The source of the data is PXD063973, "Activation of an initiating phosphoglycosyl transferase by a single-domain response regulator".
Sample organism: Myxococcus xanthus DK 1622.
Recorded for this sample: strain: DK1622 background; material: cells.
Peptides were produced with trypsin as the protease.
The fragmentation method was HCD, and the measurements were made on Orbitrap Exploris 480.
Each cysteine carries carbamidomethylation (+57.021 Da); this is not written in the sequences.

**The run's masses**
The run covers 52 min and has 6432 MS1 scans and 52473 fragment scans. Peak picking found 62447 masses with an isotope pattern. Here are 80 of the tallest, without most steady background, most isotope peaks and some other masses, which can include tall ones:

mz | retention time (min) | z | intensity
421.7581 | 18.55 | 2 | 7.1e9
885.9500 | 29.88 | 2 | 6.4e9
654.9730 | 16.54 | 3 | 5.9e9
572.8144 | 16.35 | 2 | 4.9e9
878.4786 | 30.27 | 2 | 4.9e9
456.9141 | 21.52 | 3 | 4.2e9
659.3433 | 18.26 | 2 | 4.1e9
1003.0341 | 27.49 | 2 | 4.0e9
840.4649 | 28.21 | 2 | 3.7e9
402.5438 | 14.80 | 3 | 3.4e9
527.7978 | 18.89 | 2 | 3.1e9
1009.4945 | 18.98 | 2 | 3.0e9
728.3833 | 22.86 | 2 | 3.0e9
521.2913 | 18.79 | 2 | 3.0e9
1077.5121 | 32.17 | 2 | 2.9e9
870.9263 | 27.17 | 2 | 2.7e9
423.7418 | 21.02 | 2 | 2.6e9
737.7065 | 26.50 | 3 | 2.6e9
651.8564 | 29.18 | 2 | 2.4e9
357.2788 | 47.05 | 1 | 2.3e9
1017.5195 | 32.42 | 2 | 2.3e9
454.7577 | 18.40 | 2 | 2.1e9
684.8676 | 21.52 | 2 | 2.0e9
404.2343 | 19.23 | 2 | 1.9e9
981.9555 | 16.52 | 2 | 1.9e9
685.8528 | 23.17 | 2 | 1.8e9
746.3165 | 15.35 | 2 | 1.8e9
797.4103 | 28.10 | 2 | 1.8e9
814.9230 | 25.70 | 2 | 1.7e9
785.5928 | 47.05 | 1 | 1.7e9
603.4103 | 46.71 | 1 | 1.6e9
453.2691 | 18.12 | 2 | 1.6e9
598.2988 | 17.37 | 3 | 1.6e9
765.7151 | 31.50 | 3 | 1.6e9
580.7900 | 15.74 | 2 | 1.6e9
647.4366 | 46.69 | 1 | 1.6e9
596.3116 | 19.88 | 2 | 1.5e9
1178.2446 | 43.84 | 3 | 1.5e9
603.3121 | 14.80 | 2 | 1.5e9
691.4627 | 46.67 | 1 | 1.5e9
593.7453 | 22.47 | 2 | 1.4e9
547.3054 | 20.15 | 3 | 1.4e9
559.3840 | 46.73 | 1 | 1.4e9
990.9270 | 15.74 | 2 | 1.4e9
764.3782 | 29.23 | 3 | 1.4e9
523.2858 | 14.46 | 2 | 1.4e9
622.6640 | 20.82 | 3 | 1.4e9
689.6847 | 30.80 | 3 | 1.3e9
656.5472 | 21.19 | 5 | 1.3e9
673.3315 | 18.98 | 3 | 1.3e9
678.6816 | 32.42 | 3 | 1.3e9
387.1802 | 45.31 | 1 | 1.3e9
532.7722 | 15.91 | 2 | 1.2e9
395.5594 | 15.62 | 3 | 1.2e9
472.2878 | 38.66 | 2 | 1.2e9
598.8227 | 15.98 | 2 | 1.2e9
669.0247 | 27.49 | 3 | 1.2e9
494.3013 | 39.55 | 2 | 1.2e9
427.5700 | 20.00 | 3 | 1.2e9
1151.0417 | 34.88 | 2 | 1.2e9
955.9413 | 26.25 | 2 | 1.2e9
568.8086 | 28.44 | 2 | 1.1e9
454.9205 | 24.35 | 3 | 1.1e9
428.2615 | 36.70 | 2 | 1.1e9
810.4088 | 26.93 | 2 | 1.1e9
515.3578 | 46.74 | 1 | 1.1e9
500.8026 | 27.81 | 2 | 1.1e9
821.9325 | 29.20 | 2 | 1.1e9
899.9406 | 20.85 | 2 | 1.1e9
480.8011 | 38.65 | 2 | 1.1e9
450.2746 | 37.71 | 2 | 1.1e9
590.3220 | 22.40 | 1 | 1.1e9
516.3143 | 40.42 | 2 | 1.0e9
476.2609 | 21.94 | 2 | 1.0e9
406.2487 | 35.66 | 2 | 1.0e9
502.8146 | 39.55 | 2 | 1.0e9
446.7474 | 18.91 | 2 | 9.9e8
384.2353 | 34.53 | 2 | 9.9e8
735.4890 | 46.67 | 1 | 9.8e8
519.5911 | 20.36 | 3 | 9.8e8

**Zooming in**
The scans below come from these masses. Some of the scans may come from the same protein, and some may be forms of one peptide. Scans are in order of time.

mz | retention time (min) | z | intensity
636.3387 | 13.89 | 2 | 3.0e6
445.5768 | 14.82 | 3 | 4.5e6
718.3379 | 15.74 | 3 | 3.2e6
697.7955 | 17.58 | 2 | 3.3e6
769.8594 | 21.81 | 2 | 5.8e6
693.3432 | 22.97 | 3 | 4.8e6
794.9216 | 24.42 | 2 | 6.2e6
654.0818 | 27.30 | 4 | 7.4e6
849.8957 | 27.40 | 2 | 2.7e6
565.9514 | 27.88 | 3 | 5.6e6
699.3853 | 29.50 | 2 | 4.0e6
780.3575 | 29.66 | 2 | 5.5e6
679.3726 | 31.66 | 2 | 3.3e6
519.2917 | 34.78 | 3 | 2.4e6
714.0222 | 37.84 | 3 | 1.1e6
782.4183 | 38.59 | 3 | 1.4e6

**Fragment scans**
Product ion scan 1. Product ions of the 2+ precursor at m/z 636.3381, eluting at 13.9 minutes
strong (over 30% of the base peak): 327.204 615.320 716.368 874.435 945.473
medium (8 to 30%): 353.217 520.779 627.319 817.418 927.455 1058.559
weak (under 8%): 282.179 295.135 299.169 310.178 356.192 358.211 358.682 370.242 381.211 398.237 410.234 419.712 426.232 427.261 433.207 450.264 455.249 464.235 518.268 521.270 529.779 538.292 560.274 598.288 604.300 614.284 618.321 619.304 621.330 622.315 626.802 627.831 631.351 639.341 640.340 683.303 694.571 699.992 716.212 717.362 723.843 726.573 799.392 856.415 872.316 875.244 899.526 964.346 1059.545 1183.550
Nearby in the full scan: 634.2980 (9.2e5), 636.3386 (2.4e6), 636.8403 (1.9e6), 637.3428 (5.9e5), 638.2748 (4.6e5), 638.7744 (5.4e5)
Call: VNLAGTTPSGQAR
Match probability: 0.99
Peak assignments: 299.17: internal-NLA; 310.18: b3-NH3; 327.20: b3; 356.19: internal-NLAG; 358.68: y7 2+; 370.24: a4; 381.21: b4-NH3; 398.24: b4; 464.24: y10-H2O 2+; 518.27: y5; 520.78: y11-H2O 2+; 521.27: y11-NH3 2+; 529.78: y11 2+; 538.29: b6-H2O; 598.29: y6-NH3; 615.32: y6; 627.83: p-NH3 2+; 639.34: b7-H2O; 716.37: y7; 817.42: y8; 874.44: y9; 927.46: y10-H2O; 945.47: y10; 1058.56: y11

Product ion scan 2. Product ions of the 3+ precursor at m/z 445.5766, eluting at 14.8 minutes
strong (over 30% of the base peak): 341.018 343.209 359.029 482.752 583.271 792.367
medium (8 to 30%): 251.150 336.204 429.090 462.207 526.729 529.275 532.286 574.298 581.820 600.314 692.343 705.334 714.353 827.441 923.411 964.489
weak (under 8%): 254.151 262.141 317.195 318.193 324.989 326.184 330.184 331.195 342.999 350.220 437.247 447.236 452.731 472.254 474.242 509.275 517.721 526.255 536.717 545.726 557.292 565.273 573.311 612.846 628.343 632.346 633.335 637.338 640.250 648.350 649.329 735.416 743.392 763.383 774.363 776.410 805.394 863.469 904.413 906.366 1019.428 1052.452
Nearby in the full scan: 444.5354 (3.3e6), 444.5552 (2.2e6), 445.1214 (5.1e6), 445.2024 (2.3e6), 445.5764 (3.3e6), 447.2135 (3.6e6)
Call: ATVVHLNAGEPAR
Match probability: 0.99
Peak assignments: 254.15: b3-H2O; 326.18: y3-NH3; 336.20: internal-VVH; 343.21: y3; 350.22: internal-VHL; 472.25: y4; 474.24: y9-NH3 2+; 482.75: y9 2+; 529.28: y5; 532.29: y10 2+; 573.31: y11-NH3 2+; 581.82: y11 2+; 600.31: y6; 632.35: y12 2+; 714.35: y7; 735.42: b7; 827.44: y8; 863.47: b9; 964.49: y9

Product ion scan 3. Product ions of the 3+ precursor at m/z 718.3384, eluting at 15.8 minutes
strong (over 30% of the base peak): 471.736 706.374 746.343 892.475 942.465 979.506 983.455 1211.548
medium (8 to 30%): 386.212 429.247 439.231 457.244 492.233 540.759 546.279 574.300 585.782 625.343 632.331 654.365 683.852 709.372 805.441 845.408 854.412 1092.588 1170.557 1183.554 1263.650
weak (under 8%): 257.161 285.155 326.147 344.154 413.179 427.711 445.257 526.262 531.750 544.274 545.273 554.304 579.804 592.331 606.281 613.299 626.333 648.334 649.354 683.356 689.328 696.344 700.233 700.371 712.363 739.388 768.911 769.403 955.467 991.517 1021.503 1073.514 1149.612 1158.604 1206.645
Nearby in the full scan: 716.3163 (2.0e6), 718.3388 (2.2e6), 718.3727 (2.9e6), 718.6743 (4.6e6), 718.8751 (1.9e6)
Call: SAARPAAGGDEPMPVGDEGGGVR
Match probability: 0.99
Peak assignments: 257.16: y2-NH3; 386.21: b4; 427.71: b10 2+; 445.26: y5; 471.74: y10 2+; 492.23: b11 2+; 531.75: b12-H2O 2+; 540.76: b12 2+; 554.30: b6; 574.30: y6; 585.78: y12 2+; 606.28: b13 2+; 625.34: b7; 689.33: y7; 739.39: b9; 746.34: y8; 845.41: y9; 854.41: b10; 942.47: y10; 983.46: b11; 1073.51: y11; 1170.56: y12; 1183.55: a13; 1211.55: b13
Probably co-isolated: ATGGGLSSVGGGSSTIK, 2+, precursor 718.37. Ions: 457.24: b6; 544.27: b7; 592.33: y6; 649.35: y7; 706.37: y8; 805.44: y9; 892.48: y10; 979.51: y11; 1092.59: y12; 1149.61: y13; 1263.65: y15

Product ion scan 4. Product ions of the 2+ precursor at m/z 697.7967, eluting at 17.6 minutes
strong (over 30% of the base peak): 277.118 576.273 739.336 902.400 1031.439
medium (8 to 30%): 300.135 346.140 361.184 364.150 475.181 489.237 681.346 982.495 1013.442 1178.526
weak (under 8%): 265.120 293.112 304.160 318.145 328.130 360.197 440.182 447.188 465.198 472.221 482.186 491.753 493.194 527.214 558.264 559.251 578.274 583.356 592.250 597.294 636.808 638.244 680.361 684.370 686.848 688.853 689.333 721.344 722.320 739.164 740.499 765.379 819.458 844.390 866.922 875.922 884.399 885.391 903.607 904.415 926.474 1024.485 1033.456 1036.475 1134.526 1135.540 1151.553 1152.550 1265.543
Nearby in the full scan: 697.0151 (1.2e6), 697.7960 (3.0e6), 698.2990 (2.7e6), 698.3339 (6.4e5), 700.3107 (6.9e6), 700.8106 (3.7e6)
Call: ESFEYYSQGER
Match probability: 0.99
Peak assignments: 265.12: internal-EY-CO; 277.12: internal-FE; 293.11: internal-EY; 304.16: y2; 346.14: b3-H2O; 361.18: y3; 364.15: b3; 440.18: internal-FEY; 465.20: a4; 472.22: y4-NH3; 475.18: b4-H2O; 489.24: y4; 493.19: b4; 527.21: internal-SFEY; 558.26: y5-H2O; 559.25: y5-NH3; 576.27: y5; 638.24: b5-H2O; 722.32: y6-NH3; 739.34: y6; 884.40: y7-H2O; 902.40: y7; 1013.44: y8-H2O; 1031.44: y8; 1178.53: y9; 1265.54: y10

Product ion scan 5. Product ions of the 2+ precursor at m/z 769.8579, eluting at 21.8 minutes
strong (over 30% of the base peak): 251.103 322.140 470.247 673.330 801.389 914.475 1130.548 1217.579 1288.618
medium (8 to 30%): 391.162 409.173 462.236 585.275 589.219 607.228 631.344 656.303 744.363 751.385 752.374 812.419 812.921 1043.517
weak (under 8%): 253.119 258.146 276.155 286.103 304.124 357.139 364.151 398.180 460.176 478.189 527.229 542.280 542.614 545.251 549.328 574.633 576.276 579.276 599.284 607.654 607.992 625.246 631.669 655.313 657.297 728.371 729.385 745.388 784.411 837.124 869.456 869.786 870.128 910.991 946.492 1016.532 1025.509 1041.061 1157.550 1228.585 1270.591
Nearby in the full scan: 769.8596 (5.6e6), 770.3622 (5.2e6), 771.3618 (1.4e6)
Call: SYASSELGAPNWEK
Match probability: 0.99
Peak assignments: 251.10: b2; 258.15: y2-H2O; 276.16: y2; 322.14: b3; 391.16: b4-H2O; 398.18: internal-PNW; 409.17: b4; 462.24: y3; 478.19: b5-H2O; 576.28: y4; 625.25: b6; 656.30: y5-NH3; 673.33: y5; 744.36: y6; 801.39: y7; 914.48: y8; 1025.51: y9-H2O; 1043.52: y9; 1130.55: y10; 1217.58: y11; 1288.62: y12

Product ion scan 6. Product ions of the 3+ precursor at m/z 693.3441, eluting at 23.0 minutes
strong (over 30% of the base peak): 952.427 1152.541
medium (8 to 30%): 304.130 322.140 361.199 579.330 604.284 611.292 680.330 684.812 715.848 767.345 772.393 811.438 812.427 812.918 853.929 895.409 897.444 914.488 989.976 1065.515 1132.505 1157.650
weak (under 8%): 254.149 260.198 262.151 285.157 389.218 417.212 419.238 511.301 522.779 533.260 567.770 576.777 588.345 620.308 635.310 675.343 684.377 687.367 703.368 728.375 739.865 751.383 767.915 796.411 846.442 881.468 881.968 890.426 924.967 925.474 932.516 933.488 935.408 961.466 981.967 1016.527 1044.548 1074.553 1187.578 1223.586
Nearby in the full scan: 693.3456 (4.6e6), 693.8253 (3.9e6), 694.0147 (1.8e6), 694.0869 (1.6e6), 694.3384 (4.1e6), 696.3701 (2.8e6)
Call: VGQSYLAAEDPEKAAEPFR
Match probability: 0.90
Peak assignments: 285.16: b3; 419.24: y3; 522.78: y9 2+; 680.33: y12 2+; 715.85: y13 2+; 772.39: y14 2+; 853.93: y15 2+; 897.44: y16 2+; 961.47: y17 2+; 989.98: y18 2+; 1044.55: y9
Probably co-isolated: YASLGQYNEWR, 2+, precursor 693.83. Ions: 322.14: b3; 361.20: y2; 604.28: y4; 620.31: b6; 767.35: y5; 895.41: y6; 952.43: y7; 1065.52: y8; 1152.54: y9; 1223.59: y10

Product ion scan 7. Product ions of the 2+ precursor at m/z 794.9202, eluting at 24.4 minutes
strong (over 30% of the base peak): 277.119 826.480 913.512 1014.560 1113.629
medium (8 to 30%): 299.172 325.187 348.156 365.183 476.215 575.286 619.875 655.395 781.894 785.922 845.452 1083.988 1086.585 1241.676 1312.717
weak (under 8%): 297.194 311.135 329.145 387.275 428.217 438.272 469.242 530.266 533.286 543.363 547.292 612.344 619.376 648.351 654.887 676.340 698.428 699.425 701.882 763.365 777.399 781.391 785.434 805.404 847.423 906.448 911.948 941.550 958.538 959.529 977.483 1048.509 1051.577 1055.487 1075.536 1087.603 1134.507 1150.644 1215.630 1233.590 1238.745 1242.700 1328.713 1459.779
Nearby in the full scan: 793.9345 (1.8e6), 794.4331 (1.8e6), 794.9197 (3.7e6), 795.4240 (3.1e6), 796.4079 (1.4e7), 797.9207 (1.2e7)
Call: FEAQVTSPGEGVLVR
Match probability: 0.99
Peak assignments: 277.12: b2; 299.17: internal-AQV; 311.14: internal-EAQ-H2O; 329.15: internal-EAQ; 348.16: b3; 387.28: y3; 428.22: internal-EAQV; 476.22: b4; 543.36: y5; 547.29: a5; 575.29: b5; 612.34: y12-H2O 2+; 648.35: y13-NH3 2+; 763.37: b7; 785.92: p-H2O 2+; 826.48: y8; 913.51: y9; 1014.56: y10; 1113.63: y11; 1241.68: y12; 1312.72: y13

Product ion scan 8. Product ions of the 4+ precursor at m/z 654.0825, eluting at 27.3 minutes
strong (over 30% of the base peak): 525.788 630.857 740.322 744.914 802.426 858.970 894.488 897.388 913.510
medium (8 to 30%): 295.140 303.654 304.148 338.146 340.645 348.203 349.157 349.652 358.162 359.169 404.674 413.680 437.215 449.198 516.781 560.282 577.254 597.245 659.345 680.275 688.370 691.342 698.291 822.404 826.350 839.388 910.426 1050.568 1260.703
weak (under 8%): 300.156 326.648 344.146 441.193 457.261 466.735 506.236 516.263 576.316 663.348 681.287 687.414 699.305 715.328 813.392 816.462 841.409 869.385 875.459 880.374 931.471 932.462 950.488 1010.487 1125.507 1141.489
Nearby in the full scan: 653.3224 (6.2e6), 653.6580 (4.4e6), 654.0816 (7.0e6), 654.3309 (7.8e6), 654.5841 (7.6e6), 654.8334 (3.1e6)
Call: AHEVCTQALDLDPIHPEANTLIR
Match probability: 0.99
Peak assignments: 300.16: internal-ALD; 338.15: b3; 340.65: b6-H2O 2+; 344.15: internal-DLD; 348.20: internal-PIH; 349.65: b6 2+; 404.67: b7-H2O 2+; 413.68: b7 2+; 437.22: b4; 449.20: b8 2+; 457.26: y8 2+; 516.78: y9-H2O 2+; 525.79: y9 2+; 597.25: b5; 630.86: y11 2+; 687.41: y6; 688.37: y12 2+; 698.29: b6; 744.91: y13 2+; 802.43: y14 2+; 816.46: y7; 826.35: b7; 858.97: y15 2+; 894.49: y16 2+; 897.39: b8; 913.51: y8; 1050.57: y9; 1125.51: b10; 1260.70: y11

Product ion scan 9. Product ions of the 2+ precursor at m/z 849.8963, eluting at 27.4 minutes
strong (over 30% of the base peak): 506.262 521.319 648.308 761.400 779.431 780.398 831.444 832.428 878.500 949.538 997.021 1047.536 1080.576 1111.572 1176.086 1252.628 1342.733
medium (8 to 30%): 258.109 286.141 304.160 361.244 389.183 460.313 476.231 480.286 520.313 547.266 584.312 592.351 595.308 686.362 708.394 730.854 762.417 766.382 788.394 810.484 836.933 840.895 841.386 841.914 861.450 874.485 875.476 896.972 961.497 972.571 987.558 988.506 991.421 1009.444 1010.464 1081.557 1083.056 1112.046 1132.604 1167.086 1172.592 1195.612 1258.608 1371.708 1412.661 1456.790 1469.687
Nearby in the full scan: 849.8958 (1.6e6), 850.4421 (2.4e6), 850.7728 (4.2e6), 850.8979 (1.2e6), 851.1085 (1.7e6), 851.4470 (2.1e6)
Call: AASGCGDMAVALDYAVK
Match probability: 0.99
Peak assignments: 480.29: y4; 595.31: y5; 708.39: y6; 779.43: y7; 840.90: p-H2O 2+; 841.39: p-NH3 2+; 878.50: y8; 949.54: y9; 1080.58: y10; 1195.61: y11; 1252.63: y12; 1412.66: y13; 1469.69: y14
Probably co-isolated: VVEGATAEAAGHNPLCGDQLVVTLK, 3+, precursor 850.44. Ions: 361.24: y3; 460.31: y4; 972.57: y9; 1132.60: y10; 1456.79: y13

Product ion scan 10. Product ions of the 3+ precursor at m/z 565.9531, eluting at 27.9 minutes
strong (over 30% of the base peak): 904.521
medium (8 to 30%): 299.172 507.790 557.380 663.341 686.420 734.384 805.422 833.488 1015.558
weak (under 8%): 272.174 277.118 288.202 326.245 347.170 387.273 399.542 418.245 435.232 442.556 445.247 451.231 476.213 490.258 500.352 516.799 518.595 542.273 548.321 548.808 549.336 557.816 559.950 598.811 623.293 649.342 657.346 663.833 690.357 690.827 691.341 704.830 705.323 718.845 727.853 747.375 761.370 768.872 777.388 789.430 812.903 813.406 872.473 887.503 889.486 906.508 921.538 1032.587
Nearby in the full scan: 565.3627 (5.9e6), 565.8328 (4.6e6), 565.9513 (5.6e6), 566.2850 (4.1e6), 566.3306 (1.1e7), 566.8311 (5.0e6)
Call: unknown
A peptide near this m/z would explain some peaks: VQAFEGIVIR, 2+, precursor 566.33. Ions: 288.20: y2; 299.17: b3; 387.27: y3; 500.35: y4; 557.38: y5; 686.42: y6; 833.49: y7; 904.52: y8; 1032.59: y9

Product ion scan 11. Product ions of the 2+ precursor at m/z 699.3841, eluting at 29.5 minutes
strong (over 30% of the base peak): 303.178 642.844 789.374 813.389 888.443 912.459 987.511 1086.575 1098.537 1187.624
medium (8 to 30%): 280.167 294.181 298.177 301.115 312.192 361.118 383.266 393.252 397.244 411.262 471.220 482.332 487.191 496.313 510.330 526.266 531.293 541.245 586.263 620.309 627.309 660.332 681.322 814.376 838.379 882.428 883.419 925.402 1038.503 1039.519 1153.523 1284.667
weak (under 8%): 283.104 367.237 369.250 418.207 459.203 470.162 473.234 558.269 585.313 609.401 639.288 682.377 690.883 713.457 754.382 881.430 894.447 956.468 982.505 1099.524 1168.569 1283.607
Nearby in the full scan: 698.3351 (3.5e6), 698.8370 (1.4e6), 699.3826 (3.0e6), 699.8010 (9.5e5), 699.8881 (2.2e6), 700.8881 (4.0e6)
Call: LPTVVVEELDGAR
Match probability: 0.99
Peak assignments: 280.17: internal-PTV-H2O; 294.18: b3-H2O; 298.18: internal-PTV; 303.18: y3; 312.19: b3; 383.27: a4; 393.25: b4-H2O; 397.24: internal-PTVV; 411.26: b4; 418.21: y4; 482.33: a5; 496.31: internal-PTVVV; 510.33: b5; 531.29: y5; 585.31: y11-H2O 2+; 609.40: b6; 642.84: y12 2+; 660.33: y6; 789.37: y7; 888.44: y8; 987.51: y9; 1086.58: y10; 1187.62: y11; 1284.67: y12
Probably co-isolated: NMDLSSMFGGDPK, 2+, precursor 699.80. Ions: 361.12: b3; 473.23: y5; 838.38: y8; 1153.52: y11

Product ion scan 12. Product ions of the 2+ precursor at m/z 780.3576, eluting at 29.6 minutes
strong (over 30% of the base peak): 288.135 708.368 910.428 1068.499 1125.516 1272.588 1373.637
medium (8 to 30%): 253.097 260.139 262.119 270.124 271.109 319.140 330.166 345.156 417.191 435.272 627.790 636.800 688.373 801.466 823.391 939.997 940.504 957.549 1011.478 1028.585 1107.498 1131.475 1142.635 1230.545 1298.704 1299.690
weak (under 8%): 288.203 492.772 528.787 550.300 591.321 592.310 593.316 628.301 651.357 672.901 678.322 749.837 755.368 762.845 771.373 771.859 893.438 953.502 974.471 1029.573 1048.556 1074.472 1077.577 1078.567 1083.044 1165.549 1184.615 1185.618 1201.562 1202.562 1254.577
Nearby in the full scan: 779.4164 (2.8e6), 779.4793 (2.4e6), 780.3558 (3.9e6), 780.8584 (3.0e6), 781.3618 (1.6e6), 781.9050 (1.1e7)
Call: WTFGGTSDGTDFIR
Match probability: 0.99
Peak assignments: 260.14: a2; 262.12: internal-FGG; 270.12: b2-H2O; 288.14: b2; 288.20: y2; 417.19: b3-H2O; 435.27: y3; 550.30: y4; 627.79: y12-H2O 2+; 636.80: y12 2+; 678.32: y13-H2O 2+; 708.37: y6; 823.39: y7; 910.43: y8; 1011.48: y9; 1068.50: y10; 1125.52: y11; 1254.58: y12-H2O; 1272.59: y12; 1373.64: y13

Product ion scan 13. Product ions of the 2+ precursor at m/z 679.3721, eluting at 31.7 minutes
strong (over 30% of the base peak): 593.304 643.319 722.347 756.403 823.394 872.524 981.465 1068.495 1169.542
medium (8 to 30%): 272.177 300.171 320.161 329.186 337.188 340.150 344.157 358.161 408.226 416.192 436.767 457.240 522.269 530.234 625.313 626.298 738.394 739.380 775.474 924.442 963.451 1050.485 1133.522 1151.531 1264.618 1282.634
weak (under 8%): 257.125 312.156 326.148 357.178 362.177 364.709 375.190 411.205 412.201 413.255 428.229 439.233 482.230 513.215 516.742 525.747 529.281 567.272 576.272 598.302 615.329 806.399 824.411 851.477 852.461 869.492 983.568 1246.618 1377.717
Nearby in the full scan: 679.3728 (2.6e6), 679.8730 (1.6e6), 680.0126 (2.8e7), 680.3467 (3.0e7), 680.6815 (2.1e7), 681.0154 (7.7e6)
Call: EDLQPPLGFTLK
Match probability: 0.90
Peak assignments: 340.15: b3-H2O; 358.16: b3; 436.77: y8 2+; 775.47: y7; 872.52: y8; 983.57: y9-NH3
Probably co-isolated: INTQWLLTSGTTEANAWK, 3+, precursor 678.68. Ions: 457.24: b4; 643.32: b5; 756.40: b6; 869.49: b7

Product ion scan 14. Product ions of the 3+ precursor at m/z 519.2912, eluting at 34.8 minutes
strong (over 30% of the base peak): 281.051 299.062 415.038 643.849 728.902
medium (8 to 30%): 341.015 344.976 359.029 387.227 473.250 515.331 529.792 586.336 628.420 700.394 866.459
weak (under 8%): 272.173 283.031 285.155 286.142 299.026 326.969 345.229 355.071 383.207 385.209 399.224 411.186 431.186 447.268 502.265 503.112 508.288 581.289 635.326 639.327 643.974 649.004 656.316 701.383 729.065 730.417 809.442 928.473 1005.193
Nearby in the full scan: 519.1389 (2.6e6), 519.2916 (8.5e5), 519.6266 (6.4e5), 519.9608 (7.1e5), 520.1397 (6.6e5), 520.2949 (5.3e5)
Call: VGLDIIGDMLTRPR
Match probability: 0.99
Peak assignments: 272.17: y2; 286.14: internal-GLD; 385.21: b4; 387.23: y6 2+; 399.22: internal-GLDI; 473.25: y8 2+; 529.79: y9 2+; 586.34: y10 2+; 643.85: y11 2+; 700.39: y12 2+; 728.90: y13 2+; 928.47: y8-NH3

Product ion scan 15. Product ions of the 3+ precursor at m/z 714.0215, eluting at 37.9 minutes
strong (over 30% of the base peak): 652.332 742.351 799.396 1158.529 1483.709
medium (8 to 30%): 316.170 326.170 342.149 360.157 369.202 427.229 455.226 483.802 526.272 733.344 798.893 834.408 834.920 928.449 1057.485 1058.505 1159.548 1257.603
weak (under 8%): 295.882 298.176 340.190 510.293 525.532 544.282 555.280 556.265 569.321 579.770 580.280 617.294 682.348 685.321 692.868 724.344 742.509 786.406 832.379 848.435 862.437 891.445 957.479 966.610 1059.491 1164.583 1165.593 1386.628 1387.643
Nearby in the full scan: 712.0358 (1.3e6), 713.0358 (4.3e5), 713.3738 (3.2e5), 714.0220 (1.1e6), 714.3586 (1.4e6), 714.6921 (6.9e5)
Call: EVMLALPEVTEEFPWGHR
Match probability: 0.99
Peak assignments: 316.17: internal-MLA; 326.17: internal-PEV; 340.19: internal-LPE; 342.15: b3-H2O; 360.16: b3; 369.20: y3; 455.23: b4-H2O; 526.27: b5-H2O; 544.28: b5; 555.28: y4; 556.27: internal-PEVTE; 579.77: y9 2+; 652.33: y5; 685.32: y11-NH3 2+; 733.34: y12-H2O 2+; 742.35: y12 2+; 798.89: y13 2+; 799.40: y6; 834.41: y14 2+; 928.45: y7; 1057.49: y8; 1158.53: y9; 1257.60: y10; 1386.63: y11; 1387.64: y11 M+1; 1483.71: y12

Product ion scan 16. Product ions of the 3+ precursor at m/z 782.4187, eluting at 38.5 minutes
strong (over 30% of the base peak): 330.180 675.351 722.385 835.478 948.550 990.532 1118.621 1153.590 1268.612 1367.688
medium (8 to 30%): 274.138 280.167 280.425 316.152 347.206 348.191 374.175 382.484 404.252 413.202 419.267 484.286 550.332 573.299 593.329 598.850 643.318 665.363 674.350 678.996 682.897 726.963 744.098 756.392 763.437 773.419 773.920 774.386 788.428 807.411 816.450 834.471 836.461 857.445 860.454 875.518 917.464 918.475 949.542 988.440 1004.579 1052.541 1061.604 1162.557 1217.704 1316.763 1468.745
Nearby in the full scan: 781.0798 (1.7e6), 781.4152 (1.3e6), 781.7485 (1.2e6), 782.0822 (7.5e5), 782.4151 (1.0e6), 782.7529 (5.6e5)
Call: IMEPTALTPQSEVLLGDYVLR
Match probability: 0.90
Peak assignments: 316.15: internal-SEV; 374.18: b3; 550.33: y4; 643.32: b6; 665.36: y5; 722.39: y6; 756.39: b7; 835.48: y7; 857.45: b8; 948.55: y8
Probably co-isolated: FTVVGGGLAGLMTTIK, 2+, precursor 782.94. Ions: 348.19: b3; 593.33: y5; 763.44: y7; 1004.58: y10; 1061.60: y11; 1118.62: y12; 1316.76: y14

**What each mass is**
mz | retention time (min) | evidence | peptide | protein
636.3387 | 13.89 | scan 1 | VNLAGTTPSGQAR | Lipoprotein (Q1DCM3)
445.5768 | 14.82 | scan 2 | ATVVHLNAGEPAR | Lipoprotein (Q1DCM3)
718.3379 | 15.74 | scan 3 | SAARPAAGGDEPMPVGDEGGGVR | FHA domain/tetratricopeptide repeat protein (Q1D7R2)
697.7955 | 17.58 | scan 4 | ESFEYYSQGER | FHA domain/tetratricopeptide repeat protein (Q1D7R2)
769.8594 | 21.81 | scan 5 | SYASSELGAPNWEK | FHA domain/tetratricopeptide repeat protein (Q1D7R2)
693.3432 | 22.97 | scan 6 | VGQSYLAAEDPEKAAEPFR | FHA domain/tetratricopeptide repeat protein (Q1D7R2)
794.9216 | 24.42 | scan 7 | FEAQVTSPGEGVLVR | Water stress and hypersensitive response domain-containing protein (Q1DCQ4)
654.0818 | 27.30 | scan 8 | AHEVCTQALDLDPIHPEANTLIR | FHA domain/tetratricopeptide repeat protein (Q1D7R2)
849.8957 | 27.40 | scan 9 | AASGCGDMAVALDYAVK | FHA domain/tetratricopeptide repeat protein (Q1D7R2)
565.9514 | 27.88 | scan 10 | unassigned | -
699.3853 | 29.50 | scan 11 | LPTVVVEELDGAR | Water stress and hypersensitive response domain-containing protein (Q1DCQ4)
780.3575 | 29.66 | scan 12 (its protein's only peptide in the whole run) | WTFGGTSDGTDFIR | Outer membrane protein beta-barrel domain-containing protein (Q1D3C1) (rests on one peptide)
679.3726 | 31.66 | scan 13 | EDLQPPLGFTLK | FHA domain/tetratricopeptide repeat protein (Q1D7R2)
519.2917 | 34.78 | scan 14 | VGLDIIGDMLTRPR | Peptidase, M16 (Pitrilysin) family (Q1D2D3)
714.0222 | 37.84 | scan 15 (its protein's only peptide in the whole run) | EVMLALPEVTEEFPWGHR | difB (rests on one peptide)
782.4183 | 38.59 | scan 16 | IMEPTALTPQSEVLLGDYVLR | FHA domain/tetratricopeptide repeat protein (Q1D7R2)

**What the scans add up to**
- Scans 1 and 2: 2 peptides of Lipoprotein (MXAN_1343, Q1DCM3). These scans cover residues 89-114 of its 190 residues.
- Scans 3, 4, 5, 6, 8, 9, 13 and 16: 8 peptides of FHA domain/tetratricopeptide repeat protein (MXAN_3108, Q1D7R2). These scans cover residues 71-91, 105-127, 349-385, 392-402, 478-489, 608-626 and 709-725 of its 743 residues.
- Scans 7 and 11: 2 peptides of Water stress and hypersensitive response domain-containing protein (MXAN_1312, Q1DCQ4). These scans cover residues 74-88 and 176-188 of its 298 residues.